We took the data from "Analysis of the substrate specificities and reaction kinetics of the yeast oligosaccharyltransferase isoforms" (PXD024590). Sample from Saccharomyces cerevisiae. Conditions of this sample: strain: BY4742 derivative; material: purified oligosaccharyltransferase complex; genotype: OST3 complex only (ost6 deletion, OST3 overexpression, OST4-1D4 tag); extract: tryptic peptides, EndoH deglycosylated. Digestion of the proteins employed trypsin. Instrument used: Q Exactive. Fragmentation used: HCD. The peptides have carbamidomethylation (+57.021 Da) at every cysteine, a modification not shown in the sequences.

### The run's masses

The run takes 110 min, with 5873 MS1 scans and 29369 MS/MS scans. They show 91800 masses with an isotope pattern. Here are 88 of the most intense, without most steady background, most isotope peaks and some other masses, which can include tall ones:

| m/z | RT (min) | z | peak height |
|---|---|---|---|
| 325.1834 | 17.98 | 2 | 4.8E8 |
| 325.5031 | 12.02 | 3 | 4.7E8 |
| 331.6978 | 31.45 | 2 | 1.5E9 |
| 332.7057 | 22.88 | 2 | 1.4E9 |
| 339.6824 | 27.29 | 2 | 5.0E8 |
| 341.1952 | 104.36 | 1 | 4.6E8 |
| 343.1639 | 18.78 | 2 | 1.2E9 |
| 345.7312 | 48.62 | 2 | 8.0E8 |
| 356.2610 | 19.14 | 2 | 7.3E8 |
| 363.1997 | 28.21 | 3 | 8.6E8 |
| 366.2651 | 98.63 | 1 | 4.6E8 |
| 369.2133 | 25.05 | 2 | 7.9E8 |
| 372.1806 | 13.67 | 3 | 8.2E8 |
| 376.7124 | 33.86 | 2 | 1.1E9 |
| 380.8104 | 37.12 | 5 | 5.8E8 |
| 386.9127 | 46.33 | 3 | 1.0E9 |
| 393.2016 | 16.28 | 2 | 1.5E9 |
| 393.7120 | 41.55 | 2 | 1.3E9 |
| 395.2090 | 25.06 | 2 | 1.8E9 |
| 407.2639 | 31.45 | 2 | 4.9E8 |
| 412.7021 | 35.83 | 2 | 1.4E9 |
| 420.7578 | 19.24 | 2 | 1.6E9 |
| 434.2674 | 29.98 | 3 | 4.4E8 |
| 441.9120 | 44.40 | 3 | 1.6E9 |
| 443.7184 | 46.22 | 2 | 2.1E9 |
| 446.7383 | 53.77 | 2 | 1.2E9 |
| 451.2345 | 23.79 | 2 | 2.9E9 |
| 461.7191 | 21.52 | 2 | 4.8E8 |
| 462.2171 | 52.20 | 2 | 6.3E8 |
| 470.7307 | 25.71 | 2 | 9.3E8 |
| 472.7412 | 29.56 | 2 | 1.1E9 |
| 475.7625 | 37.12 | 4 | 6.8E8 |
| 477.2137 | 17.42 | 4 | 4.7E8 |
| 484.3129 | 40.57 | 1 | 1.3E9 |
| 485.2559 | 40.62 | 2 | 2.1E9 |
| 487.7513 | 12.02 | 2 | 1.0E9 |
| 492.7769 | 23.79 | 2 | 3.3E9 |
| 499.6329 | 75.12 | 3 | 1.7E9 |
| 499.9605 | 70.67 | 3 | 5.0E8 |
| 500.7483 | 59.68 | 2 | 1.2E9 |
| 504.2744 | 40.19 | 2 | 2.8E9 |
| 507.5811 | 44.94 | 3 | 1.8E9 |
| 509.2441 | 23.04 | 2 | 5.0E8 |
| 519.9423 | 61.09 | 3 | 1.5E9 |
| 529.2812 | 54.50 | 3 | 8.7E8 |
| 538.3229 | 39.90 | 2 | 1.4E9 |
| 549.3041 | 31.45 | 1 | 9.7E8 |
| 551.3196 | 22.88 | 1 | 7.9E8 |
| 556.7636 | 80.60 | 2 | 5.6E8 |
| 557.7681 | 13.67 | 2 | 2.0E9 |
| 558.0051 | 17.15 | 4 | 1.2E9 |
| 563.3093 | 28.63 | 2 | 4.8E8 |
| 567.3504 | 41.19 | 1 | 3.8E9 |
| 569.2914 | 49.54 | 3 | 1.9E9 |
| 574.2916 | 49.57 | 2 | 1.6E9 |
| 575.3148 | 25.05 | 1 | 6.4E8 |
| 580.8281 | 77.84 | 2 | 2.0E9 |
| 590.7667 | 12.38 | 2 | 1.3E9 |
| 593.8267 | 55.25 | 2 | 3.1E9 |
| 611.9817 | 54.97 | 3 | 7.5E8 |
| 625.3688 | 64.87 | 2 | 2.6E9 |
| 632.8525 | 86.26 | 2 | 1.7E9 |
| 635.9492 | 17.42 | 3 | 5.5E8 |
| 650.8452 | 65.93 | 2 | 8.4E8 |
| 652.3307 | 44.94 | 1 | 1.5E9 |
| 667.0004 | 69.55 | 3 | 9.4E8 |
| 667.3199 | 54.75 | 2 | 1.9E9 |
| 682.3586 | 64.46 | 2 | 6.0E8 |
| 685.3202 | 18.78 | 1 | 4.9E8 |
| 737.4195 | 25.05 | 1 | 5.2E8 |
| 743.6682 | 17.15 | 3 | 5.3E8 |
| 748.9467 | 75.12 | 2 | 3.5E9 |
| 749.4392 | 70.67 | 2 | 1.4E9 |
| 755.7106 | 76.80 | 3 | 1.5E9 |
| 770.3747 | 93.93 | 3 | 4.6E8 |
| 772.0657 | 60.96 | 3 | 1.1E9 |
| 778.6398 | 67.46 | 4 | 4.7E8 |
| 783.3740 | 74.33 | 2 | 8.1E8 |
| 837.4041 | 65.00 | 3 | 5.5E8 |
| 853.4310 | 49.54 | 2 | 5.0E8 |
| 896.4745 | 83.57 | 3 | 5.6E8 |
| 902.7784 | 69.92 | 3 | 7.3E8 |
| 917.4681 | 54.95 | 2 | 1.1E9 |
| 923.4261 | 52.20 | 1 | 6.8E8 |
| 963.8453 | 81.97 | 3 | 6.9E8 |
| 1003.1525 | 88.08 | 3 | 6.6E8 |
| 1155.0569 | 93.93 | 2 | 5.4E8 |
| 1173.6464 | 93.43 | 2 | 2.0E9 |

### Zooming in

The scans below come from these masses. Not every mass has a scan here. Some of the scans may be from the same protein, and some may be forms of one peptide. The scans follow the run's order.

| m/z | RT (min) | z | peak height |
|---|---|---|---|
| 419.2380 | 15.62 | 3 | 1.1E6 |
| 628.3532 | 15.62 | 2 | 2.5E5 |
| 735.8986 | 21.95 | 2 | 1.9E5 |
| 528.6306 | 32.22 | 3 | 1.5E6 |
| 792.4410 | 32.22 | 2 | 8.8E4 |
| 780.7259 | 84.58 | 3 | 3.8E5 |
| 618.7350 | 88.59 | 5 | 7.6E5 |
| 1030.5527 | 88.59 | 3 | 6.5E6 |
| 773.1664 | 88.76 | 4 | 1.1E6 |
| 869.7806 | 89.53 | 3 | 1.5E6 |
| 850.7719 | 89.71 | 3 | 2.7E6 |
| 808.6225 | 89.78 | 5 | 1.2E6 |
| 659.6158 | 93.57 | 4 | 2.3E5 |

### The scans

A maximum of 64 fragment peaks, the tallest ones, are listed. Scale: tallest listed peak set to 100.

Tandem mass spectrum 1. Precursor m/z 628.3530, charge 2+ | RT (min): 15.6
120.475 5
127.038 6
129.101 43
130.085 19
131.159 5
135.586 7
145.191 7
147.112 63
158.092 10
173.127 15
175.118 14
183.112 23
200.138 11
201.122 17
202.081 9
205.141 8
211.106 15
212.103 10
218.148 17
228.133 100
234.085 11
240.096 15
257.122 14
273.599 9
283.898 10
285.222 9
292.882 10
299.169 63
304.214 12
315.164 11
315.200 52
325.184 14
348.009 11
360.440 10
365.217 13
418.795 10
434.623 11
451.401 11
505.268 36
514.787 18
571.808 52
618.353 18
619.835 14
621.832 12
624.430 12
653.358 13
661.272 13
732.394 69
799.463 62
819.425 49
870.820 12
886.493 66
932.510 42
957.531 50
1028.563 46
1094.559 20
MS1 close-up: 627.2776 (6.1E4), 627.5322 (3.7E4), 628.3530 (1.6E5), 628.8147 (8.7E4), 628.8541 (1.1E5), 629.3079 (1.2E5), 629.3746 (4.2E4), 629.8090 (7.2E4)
Suggested sequence: INAASPNKELAK (99%)
Protein: Maltose/maltodextrin-binding periplasmic protein (malE, P0AEX9, Escherichia coli)
Annotation:
ion	m/z
y1-H2O	129.101
y1-NH3	130.085
y1	147.112
a2	200.138
y2-NH3	201.122
b2-NH3	211.106
internal-PN	212.103
y2	218.148
b2	228.133
internal-NAA	257.122
b3	299.169
y10²⁺	514.787
y11²⁺	571.808
precursor-NH3²⁺	619.835
internal-PNKELA	653.358
y7	799.463
y8	886.493
y9	957.531
y10	1028.563

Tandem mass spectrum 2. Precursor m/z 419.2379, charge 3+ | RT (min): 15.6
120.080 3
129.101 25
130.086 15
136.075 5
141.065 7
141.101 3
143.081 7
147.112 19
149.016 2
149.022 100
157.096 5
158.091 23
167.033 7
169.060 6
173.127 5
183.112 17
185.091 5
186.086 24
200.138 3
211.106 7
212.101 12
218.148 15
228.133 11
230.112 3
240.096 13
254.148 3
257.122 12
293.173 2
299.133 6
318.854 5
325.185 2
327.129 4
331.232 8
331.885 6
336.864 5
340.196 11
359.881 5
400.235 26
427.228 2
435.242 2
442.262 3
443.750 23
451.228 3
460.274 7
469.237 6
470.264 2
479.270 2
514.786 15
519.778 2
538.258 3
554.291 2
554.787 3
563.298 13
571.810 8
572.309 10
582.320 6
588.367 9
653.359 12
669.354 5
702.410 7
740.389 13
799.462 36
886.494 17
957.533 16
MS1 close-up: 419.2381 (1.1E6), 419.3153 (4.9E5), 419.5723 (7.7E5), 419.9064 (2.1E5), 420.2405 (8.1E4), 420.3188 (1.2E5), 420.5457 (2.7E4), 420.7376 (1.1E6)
The same neutral mass as scan 1, in a different charge state and at about the same time. Shared peaks include that scan's b2, y1, y2, y7, y8, y9, y10²⁺ and y11²⁺.
Suggested sequence: INAASPNKELAK (99%)
Protein: Maltose/maltodextrin-binding periplasmic protein (malE, P0AEX9, Escherichia coli)
Annotation:
ion	m/z
y1-H2O	129.101
y1-NH3	130.086
internal-AA	143.081
y1	147.112
internal-SP-CO	157.096
internal-NA-CO	158.091
internal-SP	185.091
internal-NA	186.086
a2	200.138
b2-NH3	211.106
internal-PN	212.101
y2	218.148
b2	228.133
internal-AAS	230.112
internal-NAA	257.122
internal-SPN	299.133
y3	331.232
internal-PNK	340.196
y7²⁺	400.235
internal-SPNK	427.228
y4-H2O	442.262
y8²⁺	443.750
y4	460.274
internal-PNKE	469.237
y9-H2O²⁺	470.264
y9²⁺	479.270
y10²⁺	514.786
b10²⁺	519.778
b6	554.291
y11-NH3²⁺	563.298
y11²⁺	571.810
y11²⁺ isotope	572.309
internal-PNKEL	582.320
y5	588.367
internal-PNKELA	653.359
y6	702.410
y7	799.462
y8	886.494
y9	957.533

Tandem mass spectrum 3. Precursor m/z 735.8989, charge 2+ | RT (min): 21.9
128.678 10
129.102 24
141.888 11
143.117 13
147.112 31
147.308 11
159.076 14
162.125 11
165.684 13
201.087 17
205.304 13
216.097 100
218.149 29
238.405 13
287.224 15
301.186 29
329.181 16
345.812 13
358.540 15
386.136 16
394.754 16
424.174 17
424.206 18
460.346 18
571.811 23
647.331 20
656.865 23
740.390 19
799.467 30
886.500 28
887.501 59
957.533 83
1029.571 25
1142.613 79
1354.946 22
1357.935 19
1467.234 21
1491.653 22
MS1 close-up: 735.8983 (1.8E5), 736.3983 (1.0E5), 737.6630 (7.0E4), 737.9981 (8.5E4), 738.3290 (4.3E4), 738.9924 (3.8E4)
Compared with scan 2, this peptide measures about 215.09 Da heavier. The peaks in common include scan 2's y1, y2, y7, y8, y9 and y11²⁺.
Suggested sequence: SAGINAASPNKELAK (99%)
Protein: Maltose/maltodextrin-binding periplasmic protein (malE, P0AEX9, Escherichia coli)
Annotation:
ion	m/z
y1-H2O	129.102
y1	147.112
b2	159.076
b3	216.097
y2	218.149
a4	301.186
b4	329.181
y11²⁺	571.811
y13²⁺	656.865
y7	799.467
y8	886.500
y9	957.533
y11	1142.613

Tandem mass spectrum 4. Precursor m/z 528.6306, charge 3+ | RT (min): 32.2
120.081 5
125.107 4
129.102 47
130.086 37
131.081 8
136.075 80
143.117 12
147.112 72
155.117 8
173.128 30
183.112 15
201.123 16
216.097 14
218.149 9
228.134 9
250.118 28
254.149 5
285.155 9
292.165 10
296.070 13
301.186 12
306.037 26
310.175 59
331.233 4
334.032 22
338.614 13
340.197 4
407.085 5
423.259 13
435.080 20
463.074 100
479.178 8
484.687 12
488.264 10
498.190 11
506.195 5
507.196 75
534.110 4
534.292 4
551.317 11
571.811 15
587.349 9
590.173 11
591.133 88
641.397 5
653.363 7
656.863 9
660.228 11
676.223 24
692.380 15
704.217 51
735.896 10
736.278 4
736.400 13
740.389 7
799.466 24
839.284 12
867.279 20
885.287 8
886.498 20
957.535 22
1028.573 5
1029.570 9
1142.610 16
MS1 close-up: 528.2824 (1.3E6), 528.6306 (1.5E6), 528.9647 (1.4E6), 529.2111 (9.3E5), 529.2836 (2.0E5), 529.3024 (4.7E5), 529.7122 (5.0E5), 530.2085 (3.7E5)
Relative to scan 3, the neutral mass is about 113.09 Da heavier. Shared peaks include scan 3's y1, y2, y7, y8, y9, y11, y11²⁺ and y13²⁺.
Suggested sequence: LSAGINAASPNKELAK (99%)
Protein: Maltose/maltodextrin-binding periplasmic protein (malE, P0AEX9, Escherichia coli)
Annotation:
ion	m/z
y1-H2O	129.102
y1-NH3	130.086
y1	147.112
a2	173.128
b2-H2O	183.112
b2	201.123
internal-SAG	216.097
y2	218.149
b3-H2O	254.149
internal-GIN	285.155
y3	331.233
internal-PNK	340.197
y11²⁺	571.811
internal-PNKELA	653.363
y13²⁺	656.863
y14²⁺	692.380
y15²⁺	735.896
y15²⁺ isotope	736.400
y7	799.466
y8	886.498
y9	957.535
y10	1028.573
y11	1142.610

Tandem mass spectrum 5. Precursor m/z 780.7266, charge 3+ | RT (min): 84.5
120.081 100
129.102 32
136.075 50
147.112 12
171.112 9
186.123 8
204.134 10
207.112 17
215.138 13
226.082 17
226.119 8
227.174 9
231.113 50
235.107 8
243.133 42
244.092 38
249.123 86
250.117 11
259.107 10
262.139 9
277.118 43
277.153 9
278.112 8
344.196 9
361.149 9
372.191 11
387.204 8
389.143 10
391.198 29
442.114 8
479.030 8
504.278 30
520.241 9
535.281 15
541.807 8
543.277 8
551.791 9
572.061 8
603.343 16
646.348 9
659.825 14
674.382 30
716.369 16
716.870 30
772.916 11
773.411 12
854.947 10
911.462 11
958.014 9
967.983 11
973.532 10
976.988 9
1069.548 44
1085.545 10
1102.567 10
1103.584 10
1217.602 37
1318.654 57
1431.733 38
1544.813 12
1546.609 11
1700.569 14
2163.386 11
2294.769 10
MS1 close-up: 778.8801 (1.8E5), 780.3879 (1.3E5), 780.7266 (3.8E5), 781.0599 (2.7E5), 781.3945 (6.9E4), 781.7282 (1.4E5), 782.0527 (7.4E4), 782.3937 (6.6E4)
Suggested sequence: EFLENYLLTDEGLEAVNKDK (99%)
Protein: Maltose/maltodextrin-binding periplasmic protein (malE, P0AEX9, Escherichia coli)
Annotation:
ion	m/z
imm(F)	120.081
y1-H2O	129.102
imm(Y)	136.075
y1	147.112
internal-GL	171.112
internal-LT	215.138
internal-EN-H2O	226.082
internal-LL	227.174
internal-LE	243.133
internal-EN	244.092
a2	249.123
internal-NY-CO	250.117
b2-H2O	259.107
y2	262.139
b2	277.118
internal-YL	277.153
internal-NY	278.112
b3-H2O	372.191
internal-NYL	391.198
y4	504.278
internal-LENY	520.241
y10-NH3²⁺	543.277
y10²⁺	551.791
y5	603.343
y12²⁺	659.825
y6	674.382
y13²⁺	716.369
y14²⁺	772.916
y14²⁺ isotope	773.411
y16²⁺	911.462
y9	973.532
y10-NH3	1085.545
y10	1102.567
y11	1217.602
y12	1318.654
y13	1431.733
y14	1544.813

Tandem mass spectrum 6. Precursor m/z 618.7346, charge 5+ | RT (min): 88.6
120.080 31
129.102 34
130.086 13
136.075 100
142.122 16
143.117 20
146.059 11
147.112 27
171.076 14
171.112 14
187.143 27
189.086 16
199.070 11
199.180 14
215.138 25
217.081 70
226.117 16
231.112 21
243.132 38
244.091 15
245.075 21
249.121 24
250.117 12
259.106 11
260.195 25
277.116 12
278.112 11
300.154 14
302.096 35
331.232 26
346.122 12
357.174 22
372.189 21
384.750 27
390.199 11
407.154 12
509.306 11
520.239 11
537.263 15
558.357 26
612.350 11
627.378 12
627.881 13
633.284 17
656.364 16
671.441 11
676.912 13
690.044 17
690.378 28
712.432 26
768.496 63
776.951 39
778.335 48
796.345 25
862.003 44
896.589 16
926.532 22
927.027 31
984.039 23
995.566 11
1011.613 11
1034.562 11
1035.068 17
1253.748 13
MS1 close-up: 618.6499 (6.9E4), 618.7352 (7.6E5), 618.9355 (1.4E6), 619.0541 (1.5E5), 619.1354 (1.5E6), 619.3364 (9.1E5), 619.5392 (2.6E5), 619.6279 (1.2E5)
Relative to scan 5, this peptide measures about 749.48 Da heavier. Shared peaks include scan 5's b2 and y1. Moved by the same mass, divided by the ion's charge: scan 5's y2 to 1011.613 (y10 here), y4 to 1253.748 (y12 here), y10²⁺ to 926.532 (y18²⁺ here), y12²⁺ to 1034.562 (y20²⁺ here).
Suggested sequence: EFLENYLLTDEGLEAVNKDKPLGAVALK (99%)
Protein: Maltose/maltodextrin-binding periplasmic protein (malE, P0AEX9, Escherichia coli)
Annotation:
ion	m/z
imm(F)	120.080
y1-H2O	129.102
y1-NH3	130.086
imm(Y)	136.075
internal-GL-CO	143.117
y1	147.112
internal-GL	171.112
internal-LT-CO	187.143
internal-TD-CO	189.086
internal-TD-H2O	199.070
internal-LT	215.138
internal-TD	217.081
internal-LE	243.132
internal-EN	244.091
internal-DE	245.075
a2	249.121
internal-NY-CO	250.117
b2-H2O	259.106
y2	260.195
b2	277.116
internal-NY	278.112
internal-EGL	300.154
internal-DEG	302.096
y3	331.232
internal-TDE	346.122
internal-LEN	357.174
b3-H2O	372.189
y8²⁺	384.750
b3	390.199
internal-ENY	407.154
internal-PLGAVA	509.306
internal-LENY	520.239
y6	558.357
y12²⁺	627.378
y12²⁺ isotope	627.881
b5	633.284
y19³⁺	656.364
y7	671.441
y13²⁺	676.912
y20³⁺	690.044
y20³⁺ isotope	690.378
y14²⁺	712.432
y8	768.496
y15²⁺	776.951
b6-H2O	778.335
b6	796.345
y17²⁺	862.003
y9	896.589
y18²⁺	926.532
y18²⁺ isotope	927.027
y19²⁺	984.039
y10	1011.613
y20²⁺	1034.562
y20²⁺ isotope	1035.068
y12	1253.748

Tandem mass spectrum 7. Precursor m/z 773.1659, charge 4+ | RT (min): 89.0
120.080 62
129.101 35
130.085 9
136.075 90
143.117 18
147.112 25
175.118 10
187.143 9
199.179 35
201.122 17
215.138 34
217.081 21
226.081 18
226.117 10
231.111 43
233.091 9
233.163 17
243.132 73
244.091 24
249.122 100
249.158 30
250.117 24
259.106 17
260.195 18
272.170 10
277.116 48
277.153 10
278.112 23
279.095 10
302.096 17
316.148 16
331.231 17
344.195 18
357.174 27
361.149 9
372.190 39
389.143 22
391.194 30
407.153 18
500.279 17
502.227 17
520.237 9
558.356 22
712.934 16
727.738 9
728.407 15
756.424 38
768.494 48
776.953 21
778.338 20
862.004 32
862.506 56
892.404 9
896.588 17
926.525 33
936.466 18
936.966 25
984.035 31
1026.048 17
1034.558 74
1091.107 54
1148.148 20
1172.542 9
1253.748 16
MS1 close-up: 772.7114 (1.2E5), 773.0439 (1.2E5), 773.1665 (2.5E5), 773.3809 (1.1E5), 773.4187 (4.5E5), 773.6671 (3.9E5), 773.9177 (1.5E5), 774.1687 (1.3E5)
Same neutral mass as scan 6, at another charge and at about the same time. Recurring here: that scan's y8, y9, y12, y15²⁺, y17²⁺, y18²⁺, y19²⁺ and y20²⁺.
Suggested sequence: EFLENYLLTDEGLEAVNKDKPLGAVALK (99%)
Protein: Maltose/maltodextrin-binding periplasmic protein (malE, P0AEX9, Escherichia coli)
Annotation:
ion	m/z
imm(F)	120.080
y1-H2O	129.101
y1-NH3	130.085
imm(Y)	136.075
y1	147.112
internal-LT-CO	187.143
internal-LT	215.138
internal-TD	217.081
internal-EN-H2O	226.081
internal-LE	243.132
internal-EN	244.091
a2	249.122
internal-YL-CO	249.158
internal-NY-CO	250.117
b2-H2O	259.106
y2	260.195
b2	277.116
internal-YL	277.153
internal-NY	278.112
internal-DEG	302.096
y3	331.231
internal-LEN	357.174
b3-H2O	372.190
internal-ENY-H2O	389.143
internal-NYL	391.194
internal-ENY	407.153
internal-LENY	520.237
y6	558.356
y21³⁺	727.738
y8	768.494
y15²⁺	776.953
b6-H2O	778.338
y17²⁺	862.004
y17²⁺ isotope	862.506
b7-NH3	892.404
y9	896.588
y18²⁺	926.525
y19²⁺	984.035
y20-NH3²⁺	1026.048
y20²⁺	1034.558
y21²⁺	1091.107
y12	1253.748

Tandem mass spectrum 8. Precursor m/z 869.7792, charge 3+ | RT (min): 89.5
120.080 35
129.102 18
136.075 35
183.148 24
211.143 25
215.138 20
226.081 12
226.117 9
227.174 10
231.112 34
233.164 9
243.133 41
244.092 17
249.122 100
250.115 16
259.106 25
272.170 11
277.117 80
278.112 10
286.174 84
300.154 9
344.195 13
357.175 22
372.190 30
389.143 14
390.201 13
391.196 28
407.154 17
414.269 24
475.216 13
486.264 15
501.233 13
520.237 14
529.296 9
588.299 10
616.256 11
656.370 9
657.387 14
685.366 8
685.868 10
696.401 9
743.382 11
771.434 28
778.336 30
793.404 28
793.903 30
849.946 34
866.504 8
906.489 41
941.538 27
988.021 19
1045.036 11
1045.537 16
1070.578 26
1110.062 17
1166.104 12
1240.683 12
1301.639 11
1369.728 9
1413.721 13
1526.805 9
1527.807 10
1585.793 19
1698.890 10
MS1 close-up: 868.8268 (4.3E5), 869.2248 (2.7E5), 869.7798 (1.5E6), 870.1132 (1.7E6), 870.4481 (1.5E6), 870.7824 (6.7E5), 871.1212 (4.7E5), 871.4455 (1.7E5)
Against scan 5, this peptide measures about 267.16 Da heavier. Shared peaks include that scan's b2. Moved by the same mass: that scan's y1 to 414.269 (y4 here), y2 to 529.296 (y5 here), y4 to 771.434 (y7 here), y6 to 941.538 (y9 here), y9 to 1240.683 (y12 here).
Suggested sequence: EFLENYLLTDEGLEAVNKDKPLG (99%)
Protein: Maltose/maltodextrin-binding periplasmic protein (malE, P0AEX9, Escherichia coli)
Annotation:
ion	m/z
imm(F)	120.080
imm(Y)	136.075
internal-PL-CO	183.148
internal-PL	211.143
internal-LT	215.138
internal-EN-H2O	226.081
internal-LL	227.174
internal-LE	243.133
internal-EN	244.092
a2	249.122
internal-NY-CO	250.115
b2-H2O	259.106
b2	277.117
internal-NY	278.112
y3	286.174
internal-EGL	300.154
internal-LEN	357.175
b3-H2O	372.190
internal-ENY-H2O	389.143
b3	390.201
internal-NYL	391.196
internal-ENY	407.154
y4	414.269
internal-NKDK	486.264
b4-H2O	501.233
internal-LENY	520.237
y5	529.296
b5-NH3	616.256
y6	657.387
y13²⁺	685.366
y13²⁺ isotope	685.868
y7	771.434
b6-H2O	778.336
y15²⁺	793.404
y15²⁺ isotope	793.903
y16²⁺	849.946
y17²⁺	906.489
y9	941.538
y18²⁺	988.021
y19²⁺	1045.036
y19²⁺ isotope	1045.537
y10	1070.578
y21²⁺	1166.104
y12	1240.683
y13	1369.728
y15	1585.793
y16	1698.890

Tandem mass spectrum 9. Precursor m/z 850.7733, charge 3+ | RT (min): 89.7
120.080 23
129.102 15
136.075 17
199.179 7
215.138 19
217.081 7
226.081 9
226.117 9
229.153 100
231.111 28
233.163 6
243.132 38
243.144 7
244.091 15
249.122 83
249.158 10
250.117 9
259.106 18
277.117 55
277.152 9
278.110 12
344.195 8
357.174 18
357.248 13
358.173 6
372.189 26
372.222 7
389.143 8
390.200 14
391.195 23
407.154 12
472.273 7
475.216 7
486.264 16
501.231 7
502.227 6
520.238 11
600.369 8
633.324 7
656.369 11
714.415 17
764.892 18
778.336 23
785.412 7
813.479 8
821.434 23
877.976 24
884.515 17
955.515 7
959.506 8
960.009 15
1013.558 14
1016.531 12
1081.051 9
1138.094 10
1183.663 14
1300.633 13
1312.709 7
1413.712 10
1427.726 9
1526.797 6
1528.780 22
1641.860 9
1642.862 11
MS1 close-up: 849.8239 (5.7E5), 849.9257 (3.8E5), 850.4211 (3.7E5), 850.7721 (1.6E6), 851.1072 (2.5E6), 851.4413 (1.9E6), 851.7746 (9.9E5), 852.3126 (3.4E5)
Against scan 8, this peptide measures about 57.02 Da lighter. Recurring here: scan 8's b2 and b3. Moved by the same mass: that scan's y3 to 229.153 (y2 here), y4 to 357.248 (y3 here), y5 to 472.273 (y4 here), y6 to 600.369 (y5 here), y7 to 714.415 (y6 here).
Suggested sequence: EFLENYLLTDEGLEAVNKDKPL (99%)
Protein: Maltose/maltodextrin-binding periplasmic protein (malE, P0AEX9, Escherichia coli)
Annotation:
ion	m/z
imm(F)	120.080
imm(Y)	136.075
internal-LT	215.138
internal-TD	217.081
internal-EN-H2O	226.081
y2	229.153
internal-LE	243.132
internal-NK	243.144
internal-EN	244.091
a2	249.122
internal-YL-CO	249.158
internal-NY-CO	250.117
b2-H2O	259.106
b2	277.117
internal-YL	277.152
internal-NY	278.110
internal-LEN	357.174
y3	357.248
internal-NKD	358.173
b3-H2O	372.189
internal-KDK	372.222
internal-ENY-H2O	389.143
b3	390.200
internal-NYL	391.195
internal-ENY	407.154
y4	472.273
internal-NKDK	486.264
b4-H2O	501.231
internal-LENY	520.238
y5	600.369
y6	714.415
y14²⁺	764.892
b6-H2O	778.336
y7	813.479
y15²⁺	821.434
y16²⁺	877.976
y8	884.515
y17²⁺	959.506
y17²⁺ isotope	960.009
y9	1013.558
y18²⁺	1016.531
y19²⁺	1081.051
y11	1183.663
y12	1312.709
y13	1427.726
y14	1528.780
y15	1641.860
y15 isotope	1642.862

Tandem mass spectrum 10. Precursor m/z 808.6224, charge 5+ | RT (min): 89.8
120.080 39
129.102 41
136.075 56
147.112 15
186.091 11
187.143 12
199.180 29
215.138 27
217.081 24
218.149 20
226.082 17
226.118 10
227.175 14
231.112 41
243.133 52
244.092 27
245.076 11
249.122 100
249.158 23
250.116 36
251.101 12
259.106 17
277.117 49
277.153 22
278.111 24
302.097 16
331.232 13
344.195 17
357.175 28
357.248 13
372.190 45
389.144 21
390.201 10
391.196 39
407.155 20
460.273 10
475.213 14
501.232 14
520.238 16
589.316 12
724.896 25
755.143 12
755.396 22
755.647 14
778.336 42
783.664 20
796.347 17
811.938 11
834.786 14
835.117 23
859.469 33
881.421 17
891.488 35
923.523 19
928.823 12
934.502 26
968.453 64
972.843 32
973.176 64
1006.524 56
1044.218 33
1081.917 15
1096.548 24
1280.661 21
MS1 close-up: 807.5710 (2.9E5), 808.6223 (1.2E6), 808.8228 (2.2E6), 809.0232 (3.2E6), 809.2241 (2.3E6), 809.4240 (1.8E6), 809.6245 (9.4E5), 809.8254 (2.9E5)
Relative to scan 6, this peptide measures about 949.44 Da heavier. The peaks in common include that scan's b2, b3, b6 and y1. Shifted by that mass, divided by the ion's charge: that scan's y3 to 1280.661 (y11 here), y8²⁺ to 859.469 (y16²⁺ here), y19³⁺ to 972.843 (y27³⁺ here), y20³⁺ to 1006.524 (y28³⁺ here).
Suggested sequence: EFLENYLLTDEGLEAVNKDKPLGAVALKSYEEELAK (99%)
Protein: Maltose/maltodextrin-binding periplasmic protein (malE, P0AEX9, Escherichia coli)
Annotation:
ion	m/z
imm(F)	120.080
y1-H2O	129.102
imm(Y)	136.075
y1	147.112
internal-LT-CO	187.143
internal-LL-CO	199.180
internal-LT	215.138
internal-TD	217.081
y2	218.149
internal-EN-H2O	226.082
internal-LL	227.175
internal-LE	243.133
internal-EN	244.092
internal-DE	245.076
a2	249.122
internal-YL-CO	249.158
internal-NY-CO	250.116
internal-SY	251.101
b2-H2O	259.106
b2	277.117
internal-YL	277.153
internal-NY	278.111
internal-DEG	302.097
y3	331.232
internal-LEN	357.175
b3-H2O	372.190
internal-ENY-H2O	389.144
b3	390.201
internal-NYL	391.196
internal-ENY	407.155
y4	460.273
b4-H2O	501.232
internal-LENY	520.238
y5	589.316
b6-H2O	778.336
b6	796.347
y23³⁺	834.786
y23³⁺ isotope	835.117
y16²⁺	859.469
y7	881.421
y25³⁺	891.488
y17²⁺	923.523
y26³⁺	934.502
y8	968.453
y27³⁺	972.843
y27³⁺ isotope	973.176
y28³⁺	1006.524
y29³⁺	1044.218
y30³⁺	1081.917
y9	1096.548
y11	1280.661

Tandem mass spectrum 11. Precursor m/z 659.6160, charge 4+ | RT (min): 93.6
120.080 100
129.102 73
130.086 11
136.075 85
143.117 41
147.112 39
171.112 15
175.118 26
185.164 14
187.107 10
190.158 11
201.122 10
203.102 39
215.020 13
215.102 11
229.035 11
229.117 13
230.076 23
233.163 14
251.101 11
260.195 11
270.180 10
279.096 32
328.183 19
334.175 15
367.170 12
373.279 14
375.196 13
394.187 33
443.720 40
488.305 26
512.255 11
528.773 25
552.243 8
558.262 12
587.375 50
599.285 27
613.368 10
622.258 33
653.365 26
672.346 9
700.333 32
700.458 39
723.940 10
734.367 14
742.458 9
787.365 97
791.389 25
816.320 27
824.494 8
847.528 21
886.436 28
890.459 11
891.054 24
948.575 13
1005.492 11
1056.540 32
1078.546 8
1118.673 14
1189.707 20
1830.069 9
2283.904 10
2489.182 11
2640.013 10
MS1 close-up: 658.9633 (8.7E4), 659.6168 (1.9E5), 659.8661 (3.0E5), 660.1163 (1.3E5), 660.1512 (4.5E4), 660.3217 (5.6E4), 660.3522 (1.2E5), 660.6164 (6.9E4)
Suggested sequence: YDIKDVGVDNAGAKAGLTFLVDLIK (99%)
Protein: Maltose/maltodextrin-binding periplasmic protein (malE, P0AEX9, Escherichia coli)
Annotation:
ion	m/z
imm(F)	120.080
y1-H2O	129.102
y1-NH3	130.086
imm(Y)	136.075
y1	147.112
a2	251.101
y2	260.195
b2	279.096
internal-LVD	328.183
y3	373.279
y4	488.305
y5	587.375
y6	700.458
b6	734.367
b7	791.389
y7	847.528
b18-NH3²⁺	886.436
b8	890.459
y8	948.575
b9	1005.492
y10	1118.673
y11	1189.707

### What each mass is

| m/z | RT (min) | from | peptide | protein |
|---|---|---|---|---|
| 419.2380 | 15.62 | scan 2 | INAASPNKELAK | malE |
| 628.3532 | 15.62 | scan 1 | INAASPNKELAK | malE |
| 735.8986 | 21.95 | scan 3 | SAGINAASPNKELAK | malE |
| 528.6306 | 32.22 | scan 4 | LSAGINAASPNKELAK | malE |
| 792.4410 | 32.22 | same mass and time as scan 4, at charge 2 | LSAGINAASPNKELAK | malE |
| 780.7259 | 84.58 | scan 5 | EFLENYLLTDEGLEAVNKDK | malE |
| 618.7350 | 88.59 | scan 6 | EFLENYLLTDEGLEAVNKDKPLGAVALK | malE |
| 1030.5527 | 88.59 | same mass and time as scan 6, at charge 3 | EFLENYLLTDEGLEAVNKDKPLGAVALK | malE |
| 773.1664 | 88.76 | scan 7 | EFLENYLLTDEGLEAVNKDKPLGAVALK | malE |
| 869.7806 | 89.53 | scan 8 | EFLENYLLTDEGLEAVNKDKPLG | malE |
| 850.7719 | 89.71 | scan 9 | EFLENYLLTDEGLEAVNKDKPL | malE |
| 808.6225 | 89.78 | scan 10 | EFLENYLLTDEGLEAVNKDKPLGAVALKSYEEELAK | malE |
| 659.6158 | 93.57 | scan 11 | YDIKDVGVDNAGAKAGLTFLVDLIK | malE |

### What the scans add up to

- Scans 1, 2, 3, 4, 5, 6, 7, 8, 9, 10 and 11: 9 peptides of Maltose/maltodextrin-binding periplasmic protein (malE, P0AEX9, Escherichia coli). These scans cover residues 202-226 and 288-339 of its 396 residues.